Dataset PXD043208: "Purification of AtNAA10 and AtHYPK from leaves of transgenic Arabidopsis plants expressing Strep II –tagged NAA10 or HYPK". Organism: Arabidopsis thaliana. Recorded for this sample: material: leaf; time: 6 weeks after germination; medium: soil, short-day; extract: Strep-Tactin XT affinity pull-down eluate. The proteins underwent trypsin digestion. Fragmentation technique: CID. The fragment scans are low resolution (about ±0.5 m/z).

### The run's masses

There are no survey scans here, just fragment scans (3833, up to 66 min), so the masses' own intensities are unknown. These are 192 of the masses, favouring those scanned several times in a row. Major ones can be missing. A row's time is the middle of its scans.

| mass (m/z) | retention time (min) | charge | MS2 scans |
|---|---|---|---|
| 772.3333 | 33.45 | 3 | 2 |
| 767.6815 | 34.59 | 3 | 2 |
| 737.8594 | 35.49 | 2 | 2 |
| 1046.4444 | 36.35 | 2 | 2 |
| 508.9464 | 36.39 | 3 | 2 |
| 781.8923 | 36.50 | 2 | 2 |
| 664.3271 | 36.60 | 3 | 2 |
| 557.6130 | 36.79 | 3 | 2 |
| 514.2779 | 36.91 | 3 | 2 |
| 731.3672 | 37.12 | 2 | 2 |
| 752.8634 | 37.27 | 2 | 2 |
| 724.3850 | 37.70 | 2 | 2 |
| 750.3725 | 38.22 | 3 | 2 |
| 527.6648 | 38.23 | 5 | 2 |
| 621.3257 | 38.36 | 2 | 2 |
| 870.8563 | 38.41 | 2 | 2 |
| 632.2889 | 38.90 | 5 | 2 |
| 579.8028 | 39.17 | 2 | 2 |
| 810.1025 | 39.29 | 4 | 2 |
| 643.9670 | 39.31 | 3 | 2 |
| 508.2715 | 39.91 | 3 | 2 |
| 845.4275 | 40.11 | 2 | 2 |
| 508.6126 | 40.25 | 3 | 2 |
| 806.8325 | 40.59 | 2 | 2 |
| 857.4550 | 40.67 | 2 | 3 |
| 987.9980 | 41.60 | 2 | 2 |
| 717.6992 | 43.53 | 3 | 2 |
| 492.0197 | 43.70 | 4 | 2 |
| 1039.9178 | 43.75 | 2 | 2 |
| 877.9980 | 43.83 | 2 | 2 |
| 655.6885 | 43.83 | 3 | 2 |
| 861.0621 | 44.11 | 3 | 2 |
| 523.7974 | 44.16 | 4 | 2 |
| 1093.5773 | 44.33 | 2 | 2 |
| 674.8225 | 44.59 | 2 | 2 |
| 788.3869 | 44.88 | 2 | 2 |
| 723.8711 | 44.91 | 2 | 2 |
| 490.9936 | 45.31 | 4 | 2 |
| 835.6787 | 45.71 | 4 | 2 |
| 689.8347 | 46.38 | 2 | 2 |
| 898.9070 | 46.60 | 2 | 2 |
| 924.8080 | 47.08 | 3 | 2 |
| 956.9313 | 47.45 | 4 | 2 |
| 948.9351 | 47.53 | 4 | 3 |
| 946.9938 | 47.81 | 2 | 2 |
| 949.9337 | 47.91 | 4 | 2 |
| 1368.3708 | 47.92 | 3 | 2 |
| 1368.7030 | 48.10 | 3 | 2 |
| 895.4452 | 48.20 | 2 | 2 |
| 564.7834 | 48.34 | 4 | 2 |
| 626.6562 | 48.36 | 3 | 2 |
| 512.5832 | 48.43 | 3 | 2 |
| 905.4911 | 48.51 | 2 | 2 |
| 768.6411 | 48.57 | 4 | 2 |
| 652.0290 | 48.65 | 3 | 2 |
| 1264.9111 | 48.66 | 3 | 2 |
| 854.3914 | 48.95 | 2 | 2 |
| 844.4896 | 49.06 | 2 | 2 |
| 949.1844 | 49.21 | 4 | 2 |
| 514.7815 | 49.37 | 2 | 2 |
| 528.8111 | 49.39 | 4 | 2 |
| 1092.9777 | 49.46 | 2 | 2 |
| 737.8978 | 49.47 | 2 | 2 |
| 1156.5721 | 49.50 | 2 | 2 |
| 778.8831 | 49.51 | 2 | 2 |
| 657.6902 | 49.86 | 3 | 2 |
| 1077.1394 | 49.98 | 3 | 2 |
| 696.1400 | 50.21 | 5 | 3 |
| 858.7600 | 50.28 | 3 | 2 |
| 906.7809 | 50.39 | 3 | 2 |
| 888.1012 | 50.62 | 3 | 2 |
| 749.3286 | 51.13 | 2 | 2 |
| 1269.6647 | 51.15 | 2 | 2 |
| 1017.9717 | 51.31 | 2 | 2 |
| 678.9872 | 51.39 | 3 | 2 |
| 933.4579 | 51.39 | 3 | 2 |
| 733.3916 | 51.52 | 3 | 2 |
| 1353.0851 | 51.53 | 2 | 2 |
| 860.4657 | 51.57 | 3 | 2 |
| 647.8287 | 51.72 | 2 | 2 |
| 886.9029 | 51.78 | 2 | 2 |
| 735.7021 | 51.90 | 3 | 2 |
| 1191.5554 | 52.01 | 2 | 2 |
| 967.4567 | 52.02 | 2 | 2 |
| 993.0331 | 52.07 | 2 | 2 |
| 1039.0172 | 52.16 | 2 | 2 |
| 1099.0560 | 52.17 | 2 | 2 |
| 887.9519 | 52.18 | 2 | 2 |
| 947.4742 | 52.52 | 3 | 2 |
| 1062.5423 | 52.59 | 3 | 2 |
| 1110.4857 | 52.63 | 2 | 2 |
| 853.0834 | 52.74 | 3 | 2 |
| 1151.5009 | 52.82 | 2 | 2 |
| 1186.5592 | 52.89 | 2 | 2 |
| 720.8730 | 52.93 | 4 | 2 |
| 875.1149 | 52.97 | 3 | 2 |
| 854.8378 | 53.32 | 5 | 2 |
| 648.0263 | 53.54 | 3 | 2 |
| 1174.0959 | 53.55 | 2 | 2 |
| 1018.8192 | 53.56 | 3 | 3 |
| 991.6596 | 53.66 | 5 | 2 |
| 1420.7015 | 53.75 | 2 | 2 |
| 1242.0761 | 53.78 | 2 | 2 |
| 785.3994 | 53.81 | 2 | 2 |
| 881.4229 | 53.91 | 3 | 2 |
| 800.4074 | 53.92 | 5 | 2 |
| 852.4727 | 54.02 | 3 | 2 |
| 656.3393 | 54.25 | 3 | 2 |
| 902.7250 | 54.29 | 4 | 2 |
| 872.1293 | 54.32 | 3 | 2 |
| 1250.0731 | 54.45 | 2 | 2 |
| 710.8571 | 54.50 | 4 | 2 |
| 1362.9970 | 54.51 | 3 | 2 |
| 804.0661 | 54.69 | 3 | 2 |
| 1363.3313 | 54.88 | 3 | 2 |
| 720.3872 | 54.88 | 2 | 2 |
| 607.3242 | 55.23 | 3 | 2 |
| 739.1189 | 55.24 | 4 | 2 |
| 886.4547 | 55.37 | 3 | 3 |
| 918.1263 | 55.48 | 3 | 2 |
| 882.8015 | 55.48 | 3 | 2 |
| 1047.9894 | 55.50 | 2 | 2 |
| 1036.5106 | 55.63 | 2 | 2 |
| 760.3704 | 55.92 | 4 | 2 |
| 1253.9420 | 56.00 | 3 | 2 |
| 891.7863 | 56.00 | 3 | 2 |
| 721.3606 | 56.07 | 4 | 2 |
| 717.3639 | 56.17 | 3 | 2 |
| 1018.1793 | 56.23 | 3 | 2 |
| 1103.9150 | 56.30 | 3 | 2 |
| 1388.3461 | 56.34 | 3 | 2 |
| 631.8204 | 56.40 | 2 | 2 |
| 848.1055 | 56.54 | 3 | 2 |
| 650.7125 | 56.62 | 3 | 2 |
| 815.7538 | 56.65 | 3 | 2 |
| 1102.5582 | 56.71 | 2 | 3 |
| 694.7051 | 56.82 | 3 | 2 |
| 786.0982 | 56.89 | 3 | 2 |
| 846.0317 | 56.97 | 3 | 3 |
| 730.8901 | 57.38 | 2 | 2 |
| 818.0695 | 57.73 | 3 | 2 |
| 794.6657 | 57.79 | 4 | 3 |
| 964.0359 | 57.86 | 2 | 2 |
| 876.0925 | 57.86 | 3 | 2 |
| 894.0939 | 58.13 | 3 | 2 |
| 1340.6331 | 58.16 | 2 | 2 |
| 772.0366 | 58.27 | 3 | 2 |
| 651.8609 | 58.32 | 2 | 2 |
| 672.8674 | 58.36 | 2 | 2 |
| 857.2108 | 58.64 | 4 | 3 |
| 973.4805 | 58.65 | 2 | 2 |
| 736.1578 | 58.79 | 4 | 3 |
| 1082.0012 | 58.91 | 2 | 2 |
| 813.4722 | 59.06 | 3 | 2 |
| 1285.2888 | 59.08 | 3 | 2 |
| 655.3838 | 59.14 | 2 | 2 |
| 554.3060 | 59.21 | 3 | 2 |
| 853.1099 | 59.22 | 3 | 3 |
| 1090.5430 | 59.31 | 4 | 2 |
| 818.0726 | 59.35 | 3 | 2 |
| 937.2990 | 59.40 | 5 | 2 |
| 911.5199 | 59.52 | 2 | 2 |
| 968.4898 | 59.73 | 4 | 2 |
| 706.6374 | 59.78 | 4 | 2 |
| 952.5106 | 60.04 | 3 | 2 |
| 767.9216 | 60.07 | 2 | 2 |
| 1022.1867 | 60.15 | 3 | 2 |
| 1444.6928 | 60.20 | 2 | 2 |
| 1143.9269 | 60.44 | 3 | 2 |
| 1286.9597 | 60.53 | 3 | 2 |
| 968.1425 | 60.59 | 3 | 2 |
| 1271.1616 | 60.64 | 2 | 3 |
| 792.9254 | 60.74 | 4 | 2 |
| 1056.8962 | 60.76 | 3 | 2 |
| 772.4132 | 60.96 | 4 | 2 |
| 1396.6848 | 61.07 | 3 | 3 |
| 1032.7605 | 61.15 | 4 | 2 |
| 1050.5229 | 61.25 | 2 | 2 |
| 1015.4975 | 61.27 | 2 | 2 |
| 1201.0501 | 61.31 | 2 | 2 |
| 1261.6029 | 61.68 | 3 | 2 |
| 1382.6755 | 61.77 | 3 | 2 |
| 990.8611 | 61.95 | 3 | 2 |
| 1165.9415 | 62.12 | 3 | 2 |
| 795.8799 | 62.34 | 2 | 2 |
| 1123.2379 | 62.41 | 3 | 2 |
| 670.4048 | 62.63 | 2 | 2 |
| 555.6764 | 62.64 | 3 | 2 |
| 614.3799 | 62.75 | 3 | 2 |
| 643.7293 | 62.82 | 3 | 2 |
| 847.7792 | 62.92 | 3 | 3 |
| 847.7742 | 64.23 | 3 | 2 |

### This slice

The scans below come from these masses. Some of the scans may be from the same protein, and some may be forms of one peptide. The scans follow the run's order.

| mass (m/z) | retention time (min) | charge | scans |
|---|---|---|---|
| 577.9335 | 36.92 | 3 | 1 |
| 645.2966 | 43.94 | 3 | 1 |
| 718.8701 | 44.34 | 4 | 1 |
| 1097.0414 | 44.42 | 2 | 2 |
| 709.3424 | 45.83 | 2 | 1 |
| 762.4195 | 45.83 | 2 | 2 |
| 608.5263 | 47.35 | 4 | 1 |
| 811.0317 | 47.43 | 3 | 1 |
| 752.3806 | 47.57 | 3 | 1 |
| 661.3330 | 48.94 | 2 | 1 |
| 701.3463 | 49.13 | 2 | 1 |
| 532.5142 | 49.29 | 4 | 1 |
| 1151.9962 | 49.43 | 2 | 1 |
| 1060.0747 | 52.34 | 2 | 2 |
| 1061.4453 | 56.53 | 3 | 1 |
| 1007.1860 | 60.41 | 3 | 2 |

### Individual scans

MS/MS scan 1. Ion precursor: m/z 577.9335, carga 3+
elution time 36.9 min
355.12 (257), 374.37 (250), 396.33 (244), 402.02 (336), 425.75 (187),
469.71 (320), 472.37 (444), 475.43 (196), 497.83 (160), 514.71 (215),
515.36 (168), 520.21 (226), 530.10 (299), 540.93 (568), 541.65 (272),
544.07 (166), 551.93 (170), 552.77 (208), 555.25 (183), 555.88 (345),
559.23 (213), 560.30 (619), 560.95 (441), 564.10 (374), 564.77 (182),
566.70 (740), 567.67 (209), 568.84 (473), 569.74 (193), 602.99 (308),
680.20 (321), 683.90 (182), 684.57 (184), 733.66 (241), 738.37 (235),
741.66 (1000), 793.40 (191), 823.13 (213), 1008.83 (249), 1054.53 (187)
Fragment ions:
738.37	y6
1054.53	y10
683.90	y13(2+)
741.66	y14(2+)
469.71	b9(2+)
497.83	b10(2+)
684.57	b13(2+)
793.40	b15(2+)
475.43	y9-18(2+)
Proposed peptides:
1. LHDSPKSTAGEDEMSK: 90%
From: N-terminal acetyltransferase A complex auxiliary subunit NAA15 (NAA15, Q8VZM1)

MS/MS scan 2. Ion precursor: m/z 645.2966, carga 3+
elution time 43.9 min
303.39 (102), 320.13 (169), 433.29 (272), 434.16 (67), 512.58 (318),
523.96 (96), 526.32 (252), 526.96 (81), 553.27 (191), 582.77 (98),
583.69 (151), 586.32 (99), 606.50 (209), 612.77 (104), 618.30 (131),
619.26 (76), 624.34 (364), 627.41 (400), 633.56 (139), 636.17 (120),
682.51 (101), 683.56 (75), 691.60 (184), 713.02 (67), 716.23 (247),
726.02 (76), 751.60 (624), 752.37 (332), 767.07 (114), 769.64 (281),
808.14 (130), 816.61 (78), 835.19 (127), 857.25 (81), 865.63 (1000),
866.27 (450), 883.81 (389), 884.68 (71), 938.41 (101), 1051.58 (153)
Fragment ions:
303.39	y2
553.27	y4
769.64	y6
883.81	y7
716.23	y11(2+)
751.60	y12(2+)
808.14	y13(2+)
865.63	y14(2+)
320.13	b3
433.29	b4
938.41	b8
1051.58	b9
526.32	b9(2+)
583.69	b10(2+)
691.60	b12(2+)
767.07	b13(2+)
816.61	b14(2+)
682.51	y5 or b12-18(2+)
434.16	b4 13C
884.68	y7 13C
Proposed peptides:
1. GM[Oxidation]DLADRYINSEC[Trioxidation]VKR: 85%
From: N-terminal acetyltransferase A complex auxiliary subunit NAA15 (NAA15, Q8VZM1)

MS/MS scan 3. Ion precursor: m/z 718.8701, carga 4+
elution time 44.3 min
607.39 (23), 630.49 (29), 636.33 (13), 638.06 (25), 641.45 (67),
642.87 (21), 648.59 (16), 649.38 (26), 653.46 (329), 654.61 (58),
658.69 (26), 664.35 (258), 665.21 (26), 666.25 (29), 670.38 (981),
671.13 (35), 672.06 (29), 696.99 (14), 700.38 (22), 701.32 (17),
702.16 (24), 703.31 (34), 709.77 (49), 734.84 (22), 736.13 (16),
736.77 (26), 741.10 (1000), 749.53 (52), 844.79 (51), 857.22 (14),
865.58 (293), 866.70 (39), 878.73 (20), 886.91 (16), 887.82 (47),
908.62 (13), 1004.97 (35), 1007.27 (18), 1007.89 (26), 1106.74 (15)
Fragment ions:
749.53	y7
887.82	y16(2+)
670.38	y18(3+)
741.10	y20(3+)
653.46	b6
865.58	b8
664.35	y18-18(3+)
654.61	b6 13C
866.70	b8 13C
Proposed peptides:
1. NVKPVDPDPHGQKLIQVEEPM[Oxidation]AEASK: 99%
From: N-terminal acetyltransferase A complex auxiliary subunit NAA15 (NAA15, Q8VZM1)

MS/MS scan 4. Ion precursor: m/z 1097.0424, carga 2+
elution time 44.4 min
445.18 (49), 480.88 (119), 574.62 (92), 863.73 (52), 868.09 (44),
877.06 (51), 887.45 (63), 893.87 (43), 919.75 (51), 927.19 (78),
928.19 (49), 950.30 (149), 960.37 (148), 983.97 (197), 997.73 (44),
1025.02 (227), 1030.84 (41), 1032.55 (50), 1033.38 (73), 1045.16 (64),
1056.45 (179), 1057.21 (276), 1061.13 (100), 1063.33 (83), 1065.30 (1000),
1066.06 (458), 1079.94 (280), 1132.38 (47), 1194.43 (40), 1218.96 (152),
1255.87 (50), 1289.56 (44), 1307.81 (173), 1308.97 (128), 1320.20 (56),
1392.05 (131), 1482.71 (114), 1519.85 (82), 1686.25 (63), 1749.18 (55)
Fragment ions:
445.18	y4
574.62	y5
1030.84	y8
1307.81	y10
1519.85	y12
1482.71	b12
960.37	b16(2+)
1289.56	y10-18
1308.97	y10 13C
Proposed peptides:
1. VLLSM[Oxidation]NPDNYRYHEGLQK: 90%
From: N-terminal acetyltransferase A complex auxiliary subunit NAA15 (NAA15, Q8VZM1)

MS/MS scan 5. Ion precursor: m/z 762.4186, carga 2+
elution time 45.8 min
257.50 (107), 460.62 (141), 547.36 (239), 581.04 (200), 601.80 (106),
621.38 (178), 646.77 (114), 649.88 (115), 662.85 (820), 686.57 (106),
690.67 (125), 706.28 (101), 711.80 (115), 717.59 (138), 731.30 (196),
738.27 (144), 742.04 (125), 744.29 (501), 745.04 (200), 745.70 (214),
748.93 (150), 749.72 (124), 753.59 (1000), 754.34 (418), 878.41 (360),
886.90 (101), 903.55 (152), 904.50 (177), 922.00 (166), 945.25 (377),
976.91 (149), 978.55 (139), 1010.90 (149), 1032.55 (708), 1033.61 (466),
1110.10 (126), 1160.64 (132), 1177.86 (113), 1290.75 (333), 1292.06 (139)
Fragment ions:
547.36	y5
903.55	y8
1032.55	y9
1160.64	y10
581.04	y10(2+)
662.85	y11(2+)
621.38	b5
878.41	b7
1290.75	b11
731.30	b6-18
753.59	prec-18(2+)
754.34	prec-17(2+)
1033.61	y9 13C
Proposed peptides:
1. LSYKEQEVSLLSK: 99%
From: N-terminal acetyltransferase A complex auxiliary subunit NAA15 (NAA15, Q8VZM1)

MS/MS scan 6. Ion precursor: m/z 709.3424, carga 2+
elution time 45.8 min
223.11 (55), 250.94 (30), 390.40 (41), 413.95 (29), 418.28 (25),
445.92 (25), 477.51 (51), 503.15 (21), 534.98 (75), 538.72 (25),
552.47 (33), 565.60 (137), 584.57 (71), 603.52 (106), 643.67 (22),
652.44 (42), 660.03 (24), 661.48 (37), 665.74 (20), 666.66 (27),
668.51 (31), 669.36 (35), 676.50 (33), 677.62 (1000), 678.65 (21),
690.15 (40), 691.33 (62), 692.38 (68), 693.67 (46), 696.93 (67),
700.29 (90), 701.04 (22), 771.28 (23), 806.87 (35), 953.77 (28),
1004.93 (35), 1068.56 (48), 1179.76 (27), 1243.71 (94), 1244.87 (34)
Fragment ions:
418.28	y3
565.60	y4
693.67	y5
806.87	y6
953.77	y7
477.51	y7(2+)
534.98	y8(2+)
1243.71	b10
676.50	y5-17
700.29	prec-18(2+)
1244.87	b10 13C
Proposed peptides:
1. SYVDM[Oxidation]LKFQDR: 99%
From: N-terminal acetyltransferase A complex auxiliary subunit NAA15 (NAA15, Q8VZM1)

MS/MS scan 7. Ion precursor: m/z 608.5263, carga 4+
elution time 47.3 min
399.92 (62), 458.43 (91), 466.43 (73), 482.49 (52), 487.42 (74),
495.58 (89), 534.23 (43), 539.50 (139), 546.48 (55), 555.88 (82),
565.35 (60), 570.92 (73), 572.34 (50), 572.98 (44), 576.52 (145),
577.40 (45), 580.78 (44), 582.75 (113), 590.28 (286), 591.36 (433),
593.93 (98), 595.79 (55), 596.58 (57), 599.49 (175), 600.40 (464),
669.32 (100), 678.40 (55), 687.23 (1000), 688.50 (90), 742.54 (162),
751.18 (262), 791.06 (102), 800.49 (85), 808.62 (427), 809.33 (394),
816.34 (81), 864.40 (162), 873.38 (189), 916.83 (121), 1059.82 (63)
Fragment ions:
576.52	y4
482.49	y7(2+)
555.88	y8(2+)
458.43	y10(3+)
751.18	y11(2+)
808.62	y12(2+)
539.50	y12(3+)
873.38	y13(2+)
582.75	y13(3+)
916.83	y14(2+)
487.42	b4
600.40	b5
816.34	b7
466.43	b8(2+)
669.32	b6-18
572.34	a5
687.23	y10(2+) or b6
577.40	y4 13C
Proposed peptides:
1. HYADISEDQFDFHSYC[Carbamidomethyl]LRK: 99%
From: N-terminal acetyltransferase A complex auxiliary subunit NAA15 (NAA15, Q8VZM1)

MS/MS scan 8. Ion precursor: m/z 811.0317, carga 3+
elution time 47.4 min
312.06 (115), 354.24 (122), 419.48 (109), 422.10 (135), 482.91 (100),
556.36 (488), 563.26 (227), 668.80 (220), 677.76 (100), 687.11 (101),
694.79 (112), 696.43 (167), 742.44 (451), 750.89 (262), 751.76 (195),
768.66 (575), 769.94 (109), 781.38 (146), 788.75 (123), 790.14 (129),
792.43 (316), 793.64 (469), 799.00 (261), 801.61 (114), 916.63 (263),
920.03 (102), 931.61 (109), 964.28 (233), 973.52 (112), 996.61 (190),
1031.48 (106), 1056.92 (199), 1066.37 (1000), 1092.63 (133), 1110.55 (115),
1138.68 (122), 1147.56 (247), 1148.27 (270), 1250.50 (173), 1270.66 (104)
Fragment ions:
1110.55	y8
750.89	y11(2+)
916.63	y14(2+)
1066.37	y17(2+)
1147.56	y18(2+)
1092.63	y8-18
1138.68	y18-18(2+)
354.24	b3-18
687.11	y10(2+) or b6
Proposed peptides:
1. HYADISEDQFDFHSYC[Carbamidomethyl]LRK: 90%
From: N-terminal acetyltransferase A complex auxiliary subunit NAA15 (NAA15, Q8VZM1)

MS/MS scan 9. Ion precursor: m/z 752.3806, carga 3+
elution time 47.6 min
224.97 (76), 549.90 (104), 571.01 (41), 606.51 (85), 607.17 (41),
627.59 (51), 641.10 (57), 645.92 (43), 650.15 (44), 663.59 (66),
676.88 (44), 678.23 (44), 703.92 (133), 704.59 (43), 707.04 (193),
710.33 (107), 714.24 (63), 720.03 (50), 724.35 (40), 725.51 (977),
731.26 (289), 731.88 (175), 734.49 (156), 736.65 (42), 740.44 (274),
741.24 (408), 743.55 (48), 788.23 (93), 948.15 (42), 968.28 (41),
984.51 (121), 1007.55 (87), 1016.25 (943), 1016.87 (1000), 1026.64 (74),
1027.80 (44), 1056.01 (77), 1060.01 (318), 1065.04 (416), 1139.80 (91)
Fragment ions:
663.59	y5
1026.64	y8
1139.80	y9
1016.25	y17(2+)
1060.01	y18(2+)
707.04	y18(3+)
703.92	b18(3+)
549.90	b10-18(2+)
606.51	b11-18(2+)
650.15	b12-18(2+)
788.23	b14-18(2+)
1027.80	y8 13C
Proposed peptides:
1. HSPNSLETHLLSFEVNM[Oxidation]RK: 90%
From: N-terminal acetyltransferase A complex auxiliary subunit NAA15 (NAA15, Q8VZM1)

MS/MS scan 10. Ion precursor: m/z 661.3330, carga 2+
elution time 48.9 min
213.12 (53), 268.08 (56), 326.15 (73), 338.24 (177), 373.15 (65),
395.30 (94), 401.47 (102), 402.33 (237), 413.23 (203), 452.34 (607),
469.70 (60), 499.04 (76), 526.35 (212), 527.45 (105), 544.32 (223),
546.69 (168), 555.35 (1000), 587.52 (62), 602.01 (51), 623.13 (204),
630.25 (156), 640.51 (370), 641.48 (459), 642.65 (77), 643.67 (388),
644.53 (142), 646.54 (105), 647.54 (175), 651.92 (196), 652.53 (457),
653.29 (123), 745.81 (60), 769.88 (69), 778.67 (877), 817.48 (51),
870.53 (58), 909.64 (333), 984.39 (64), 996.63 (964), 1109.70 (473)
Fragment ions:
338.24	y2
452.34	y3
778.67	y6
909.64	y7
996.63	y8
499.04	y8(2+)
1109.70	y9
555.35	y9(2+)
213.12	b2
326.15	b3
413.23	b4
544.32	b5
870.53	b8
984.39	b9
646.54	y5-18
647.54	y5-17
546.69	y9-18(2+)
395.30	b4-18
526.35	b5-18
640.51	b6-18
641.48	b6-17
652.53	prec-18(2+)
642.65	b6-17 13C
Proposed peptides:
1. VLLSMNPDNYR: 99%
From: N-terminal acetyltransferase A complex auxiliary subunit NAA15 (NAA15, Q8VZM1)

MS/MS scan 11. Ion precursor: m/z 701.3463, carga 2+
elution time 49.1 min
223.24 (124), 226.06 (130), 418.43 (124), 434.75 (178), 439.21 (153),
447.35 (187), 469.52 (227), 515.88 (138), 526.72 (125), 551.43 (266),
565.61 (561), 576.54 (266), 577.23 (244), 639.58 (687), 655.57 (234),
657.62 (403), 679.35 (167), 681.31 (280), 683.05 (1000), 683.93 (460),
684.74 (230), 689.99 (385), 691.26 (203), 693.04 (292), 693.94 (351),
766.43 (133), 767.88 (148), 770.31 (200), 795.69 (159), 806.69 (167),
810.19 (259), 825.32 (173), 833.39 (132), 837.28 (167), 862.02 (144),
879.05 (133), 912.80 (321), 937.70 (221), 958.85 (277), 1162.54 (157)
Relative to scan 6, this peptide measures about 15.99 Da lighter. Recurring here: scan 6's y3, y4 and y6. Shifted by that mass, divided by the ion's charge: scan 6's y7 to 937.70, y7(2+) to 469.52.
Fragment ions:
418.43	y3
565.61	y4
806.69	y6
937.70	y7
469.52	y7(2+)
576.54	y9(2+)
447.35	b4-18
223.24	a2
Proposed peptides:
1. SYVDMLKFQDR: 99%
From: N-terminal acetyltransferase A complex auxiliary subunit NAA15 (NAA15, Q8VZM1)

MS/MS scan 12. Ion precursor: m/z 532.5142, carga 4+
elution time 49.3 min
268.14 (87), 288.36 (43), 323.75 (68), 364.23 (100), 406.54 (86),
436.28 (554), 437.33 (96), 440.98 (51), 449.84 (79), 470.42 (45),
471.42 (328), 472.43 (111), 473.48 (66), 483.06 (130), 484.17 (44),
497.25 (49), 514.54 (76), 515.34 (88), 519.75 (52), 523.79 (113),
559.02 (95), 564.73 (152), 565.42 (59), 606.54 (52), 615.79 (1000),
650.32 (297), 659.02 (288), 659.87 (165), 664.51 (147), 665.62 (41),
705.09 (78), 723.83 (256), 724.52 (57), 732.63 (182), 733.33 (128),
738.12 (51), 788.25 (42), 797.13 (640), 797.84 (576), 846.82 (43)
Fragment ions:
268.14	y4(2+)
664.51	y5
406.54	y6(2+)
449.84	y7(2+)
615.79	b11(2+)
659.02	b12(2+)
732.63	b13(2+)
797.13	b14(2+)
606.54	b11-18(2+)
436.28	y3 or b4
564.73	y14(3+) or b15(3+)
665.62	y5 13C
Proposed peptides:
1. HSPNSLETHLLSFEVNM[Oxidation]R: 90%
From: N-terminal acetyltransferase A complex auxiliary subunit NAA15 (NAA15, Q8VZM1)

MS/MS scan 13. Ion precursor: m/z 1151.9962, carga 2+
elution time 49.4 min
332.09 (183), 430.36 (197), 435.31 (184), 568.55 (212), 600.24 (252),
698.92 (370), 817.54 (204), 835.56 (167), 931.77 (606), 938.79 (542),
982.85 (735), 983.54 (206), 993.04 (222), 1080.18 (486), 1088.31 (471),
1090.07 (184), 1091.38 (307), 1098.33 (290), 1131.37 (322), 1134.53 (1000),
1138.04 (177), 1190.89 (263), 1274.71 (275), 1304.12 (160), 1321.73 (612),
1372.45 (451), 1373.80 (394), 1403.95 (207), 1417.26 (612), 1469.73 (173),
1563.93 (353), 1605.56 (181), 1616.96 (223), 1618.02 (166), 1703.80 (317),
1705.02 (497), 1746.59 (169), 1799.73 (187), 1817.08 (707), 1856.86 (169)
Fragment ions:
835.56	y6
982.85	y7
1616.96	y12
1703.80	y13
1817.08	y14
600.24	b5
931.77	b8
1321.73	b11
430.36	y3-18
817.54	y6-18
1469.73	y11-18
1618.02	y12 13C
Proposed peptides:
1. HYADISEDQFDFHSYC[Carbamidomethyl]LR: 90%
From: N-terminal acetyltransferase A complex auxiliary subunit NAA15 (NAA15, Q8VZM1)

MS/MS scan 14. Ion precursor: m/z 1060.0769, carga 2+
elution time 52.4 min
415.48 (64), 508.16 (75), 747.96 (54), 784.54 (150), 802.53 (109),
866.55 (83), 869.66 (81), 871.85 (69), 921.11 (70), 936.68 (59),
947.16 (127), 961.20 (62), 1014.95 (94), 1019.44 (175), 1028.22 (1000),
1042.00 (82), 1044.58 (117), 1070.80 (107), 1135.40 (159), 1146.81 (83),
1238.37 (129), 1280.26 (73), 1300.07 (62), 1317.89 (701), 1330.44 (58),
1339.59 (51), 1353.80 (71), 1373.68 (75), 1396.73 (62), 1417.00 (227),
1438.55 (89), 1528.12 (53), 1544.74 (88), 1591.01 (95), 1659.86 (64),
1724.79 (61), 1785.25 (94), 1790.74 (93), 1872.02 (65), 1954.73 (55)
Fragment ions:
508.16	y4
1317.89	y12
1417.00	y13
1544.74	y14
1659.86	y15
802.53	b7
1724.79	b16
1872.02	b17
936.68	b17(2+)
1300.07	y12-18
1528.12	y14-17
921.11	y17-18(2+)
784.54	b7-18
Proposed peptides:
1. M[Oxidation]LQADQVPLAEKTAVLFTK: 90%
From: N-terminal acetyltransferase A complex auxiliary subunit NAA15 (NAA15, Q8VZM1)

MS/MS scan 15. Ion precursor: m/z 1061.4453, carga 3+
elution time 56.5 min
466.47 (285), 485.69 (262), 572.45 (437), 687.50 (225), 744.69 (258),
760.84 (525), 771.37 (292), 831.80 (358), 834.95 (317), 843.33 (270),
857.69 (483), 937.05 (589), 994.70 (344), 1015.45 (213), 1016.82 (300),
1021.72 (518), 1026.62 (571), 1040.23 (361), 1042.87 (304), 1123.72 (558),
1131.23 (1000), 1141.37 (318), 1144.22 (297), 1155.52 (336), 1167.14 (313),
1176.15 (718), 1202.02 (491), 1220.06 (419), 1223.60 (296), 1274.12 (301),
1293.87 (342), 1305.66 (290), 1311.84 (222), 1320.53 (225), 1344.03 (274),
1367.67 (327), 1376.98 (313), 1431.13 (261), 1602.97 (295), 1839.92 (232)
Fragment ions:
485.69	y3
572.45	y4
687.50	y5
744.69	y6
831.80	y7
1293.87	y11
1320.53	y21(2+)
1376.98	y22(2+)
771.37	b7
1021.72	b9
1026.62	b16(2+)
1176.15	b19(2+)
1305.66	b22(2+)
Proposed peptides:
1. EGDQLNNLHDMQC[Carbamidomethyl]M[Oxidation]WYDLASGDSYFR via the M+1 peak: 45%
2. EGDQLNNLHDMQ[Deamidated]C[Carbamidomethyl]M[Oxidation]WYDLASGDSYFR: 15%
3. EGDQLNNLHDM[Oxidation]Q[Deamidated]C[Carbamidomethyl]MWYDLASGDSYFR: 10%
4. EGDQLNN[Deamidated]LHDMQC[Carbamidomethyl]M[Oxidation]WYDLASGDSYFR: 5%
From: N-terminal acetyltransferase A complex auxiliary subunit NAA15 (NAA15, Q8VZM1), if the peptide is right

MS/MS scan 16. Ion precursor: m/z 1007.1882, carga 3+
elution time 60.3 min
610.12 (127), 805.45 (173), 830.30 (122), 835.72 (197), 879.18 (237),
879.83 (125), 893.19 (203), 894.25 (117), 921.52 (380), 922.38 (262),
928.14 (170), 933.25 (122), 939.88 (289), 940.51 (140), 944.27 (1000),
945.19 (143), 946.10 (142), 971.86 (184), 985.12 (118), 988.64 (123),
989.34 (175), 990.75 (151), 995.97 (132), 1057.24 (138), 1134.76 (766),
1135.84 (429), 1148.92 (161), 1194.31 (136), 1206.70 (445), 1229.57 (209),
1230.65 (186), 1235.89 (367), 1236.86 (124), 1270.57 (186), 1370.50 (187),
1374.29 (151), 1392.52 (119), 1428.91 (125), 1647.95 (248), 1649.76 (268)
Fragment ions:
1134.76	y10
1235.89	y11
879.18	y16(2+)
1057.24	y19(2+)
1229.57	y22(2+)
988.64	y26(3+)
1647.95	b15
893.19	b16(2+)
1148.92	b21(2+)
1135.84	y10 13C
1236.86	y11 13C
Proposed peptides:
1. GQYDVALC[Carbamidomethyl]KIDEAIAHTPTVIDLYSVK: 90%
From: N-terminal acetyltransferase A complex auxiliary subunit NAA15 (NAA15, Q8VZM1)

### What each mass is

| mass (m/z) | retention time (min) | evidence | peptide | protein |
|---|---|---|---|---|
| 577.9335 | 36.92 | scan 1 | LHDSPKSTAGEDEMSK | NAA15 |
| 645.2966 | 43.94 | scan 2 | GM[Oxidation]DLADRYINSEC[Trioxidation]VKR | NAA15 |
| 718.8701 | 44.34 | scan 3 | NVKPVDPDPHGQKLIQVEEPM[Oxidation]AEASK | NAA15 |
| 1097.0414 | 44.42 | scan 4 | VLLSM[Oxidation]NPDNYRYHEGLQK | NAA15 |
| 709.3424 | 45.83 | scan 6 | SYVDM[Oxidation]LKFQDR | NAA15 |
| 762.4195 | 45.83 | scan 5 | LSYKEQEVSLLSK | NAA15 |
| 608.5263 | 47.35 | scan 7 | HYADISEDQFDFHSYC[Carbamidomethyl]LRK | NAA15 |
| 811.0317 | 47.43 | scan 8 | HYADISEDQFDFHSYC[Carbamidomethyl]LRK | NAA15 |
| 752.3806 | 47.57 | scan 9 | HSPNSLETHLLSFEVNM[Oxidation]RK | NAA15 |
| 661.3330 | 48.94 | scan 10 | VLLSMNPDNYR | NAA15 |
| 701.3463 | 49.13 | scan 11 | SYVDMLKFQDR | NAA15 |
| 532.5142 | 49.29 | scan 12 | HSPNSLETHLLSFEVNM[Oxidation]R | NAA15 |
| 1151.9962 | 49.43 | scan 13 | HYADISEDQFDFHSYC[Carbamidomethyl]LR | NAA15 |
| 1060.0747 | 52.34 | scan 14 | M[Oxidation]LQADQVPLAEKTAVLFTK | NAA15 |
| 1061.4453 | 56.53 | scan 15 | EGDQLNNLHDMQC[Carbamidomethyl]M[Oxidation]WYDLASGDSYFR via the M+1 peak (only a guess) | NAA15, if the peptide is right |
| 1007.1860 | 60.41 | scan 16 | GQYDVALC[Carbamidomethyl]KIDEAIAHTPTVIDLYSVK | NAA15 |

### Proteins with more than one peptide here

- Scans 1, 2, 3, 4, 5, 6, 7, 8, 9, 10, 11, 12, 13, 14 and 16: 13 peptides of N-terminal acetyltransferase A complex auxiliary subunit NAA15 (NAA15, Q8VZM1). These scans cover residues 223-235, 248-265, 394-420, 442-476, 519-537, 542-552, 573-588, 630-655 and 663-681 of its 897 residues. Scan 15 may belong here too.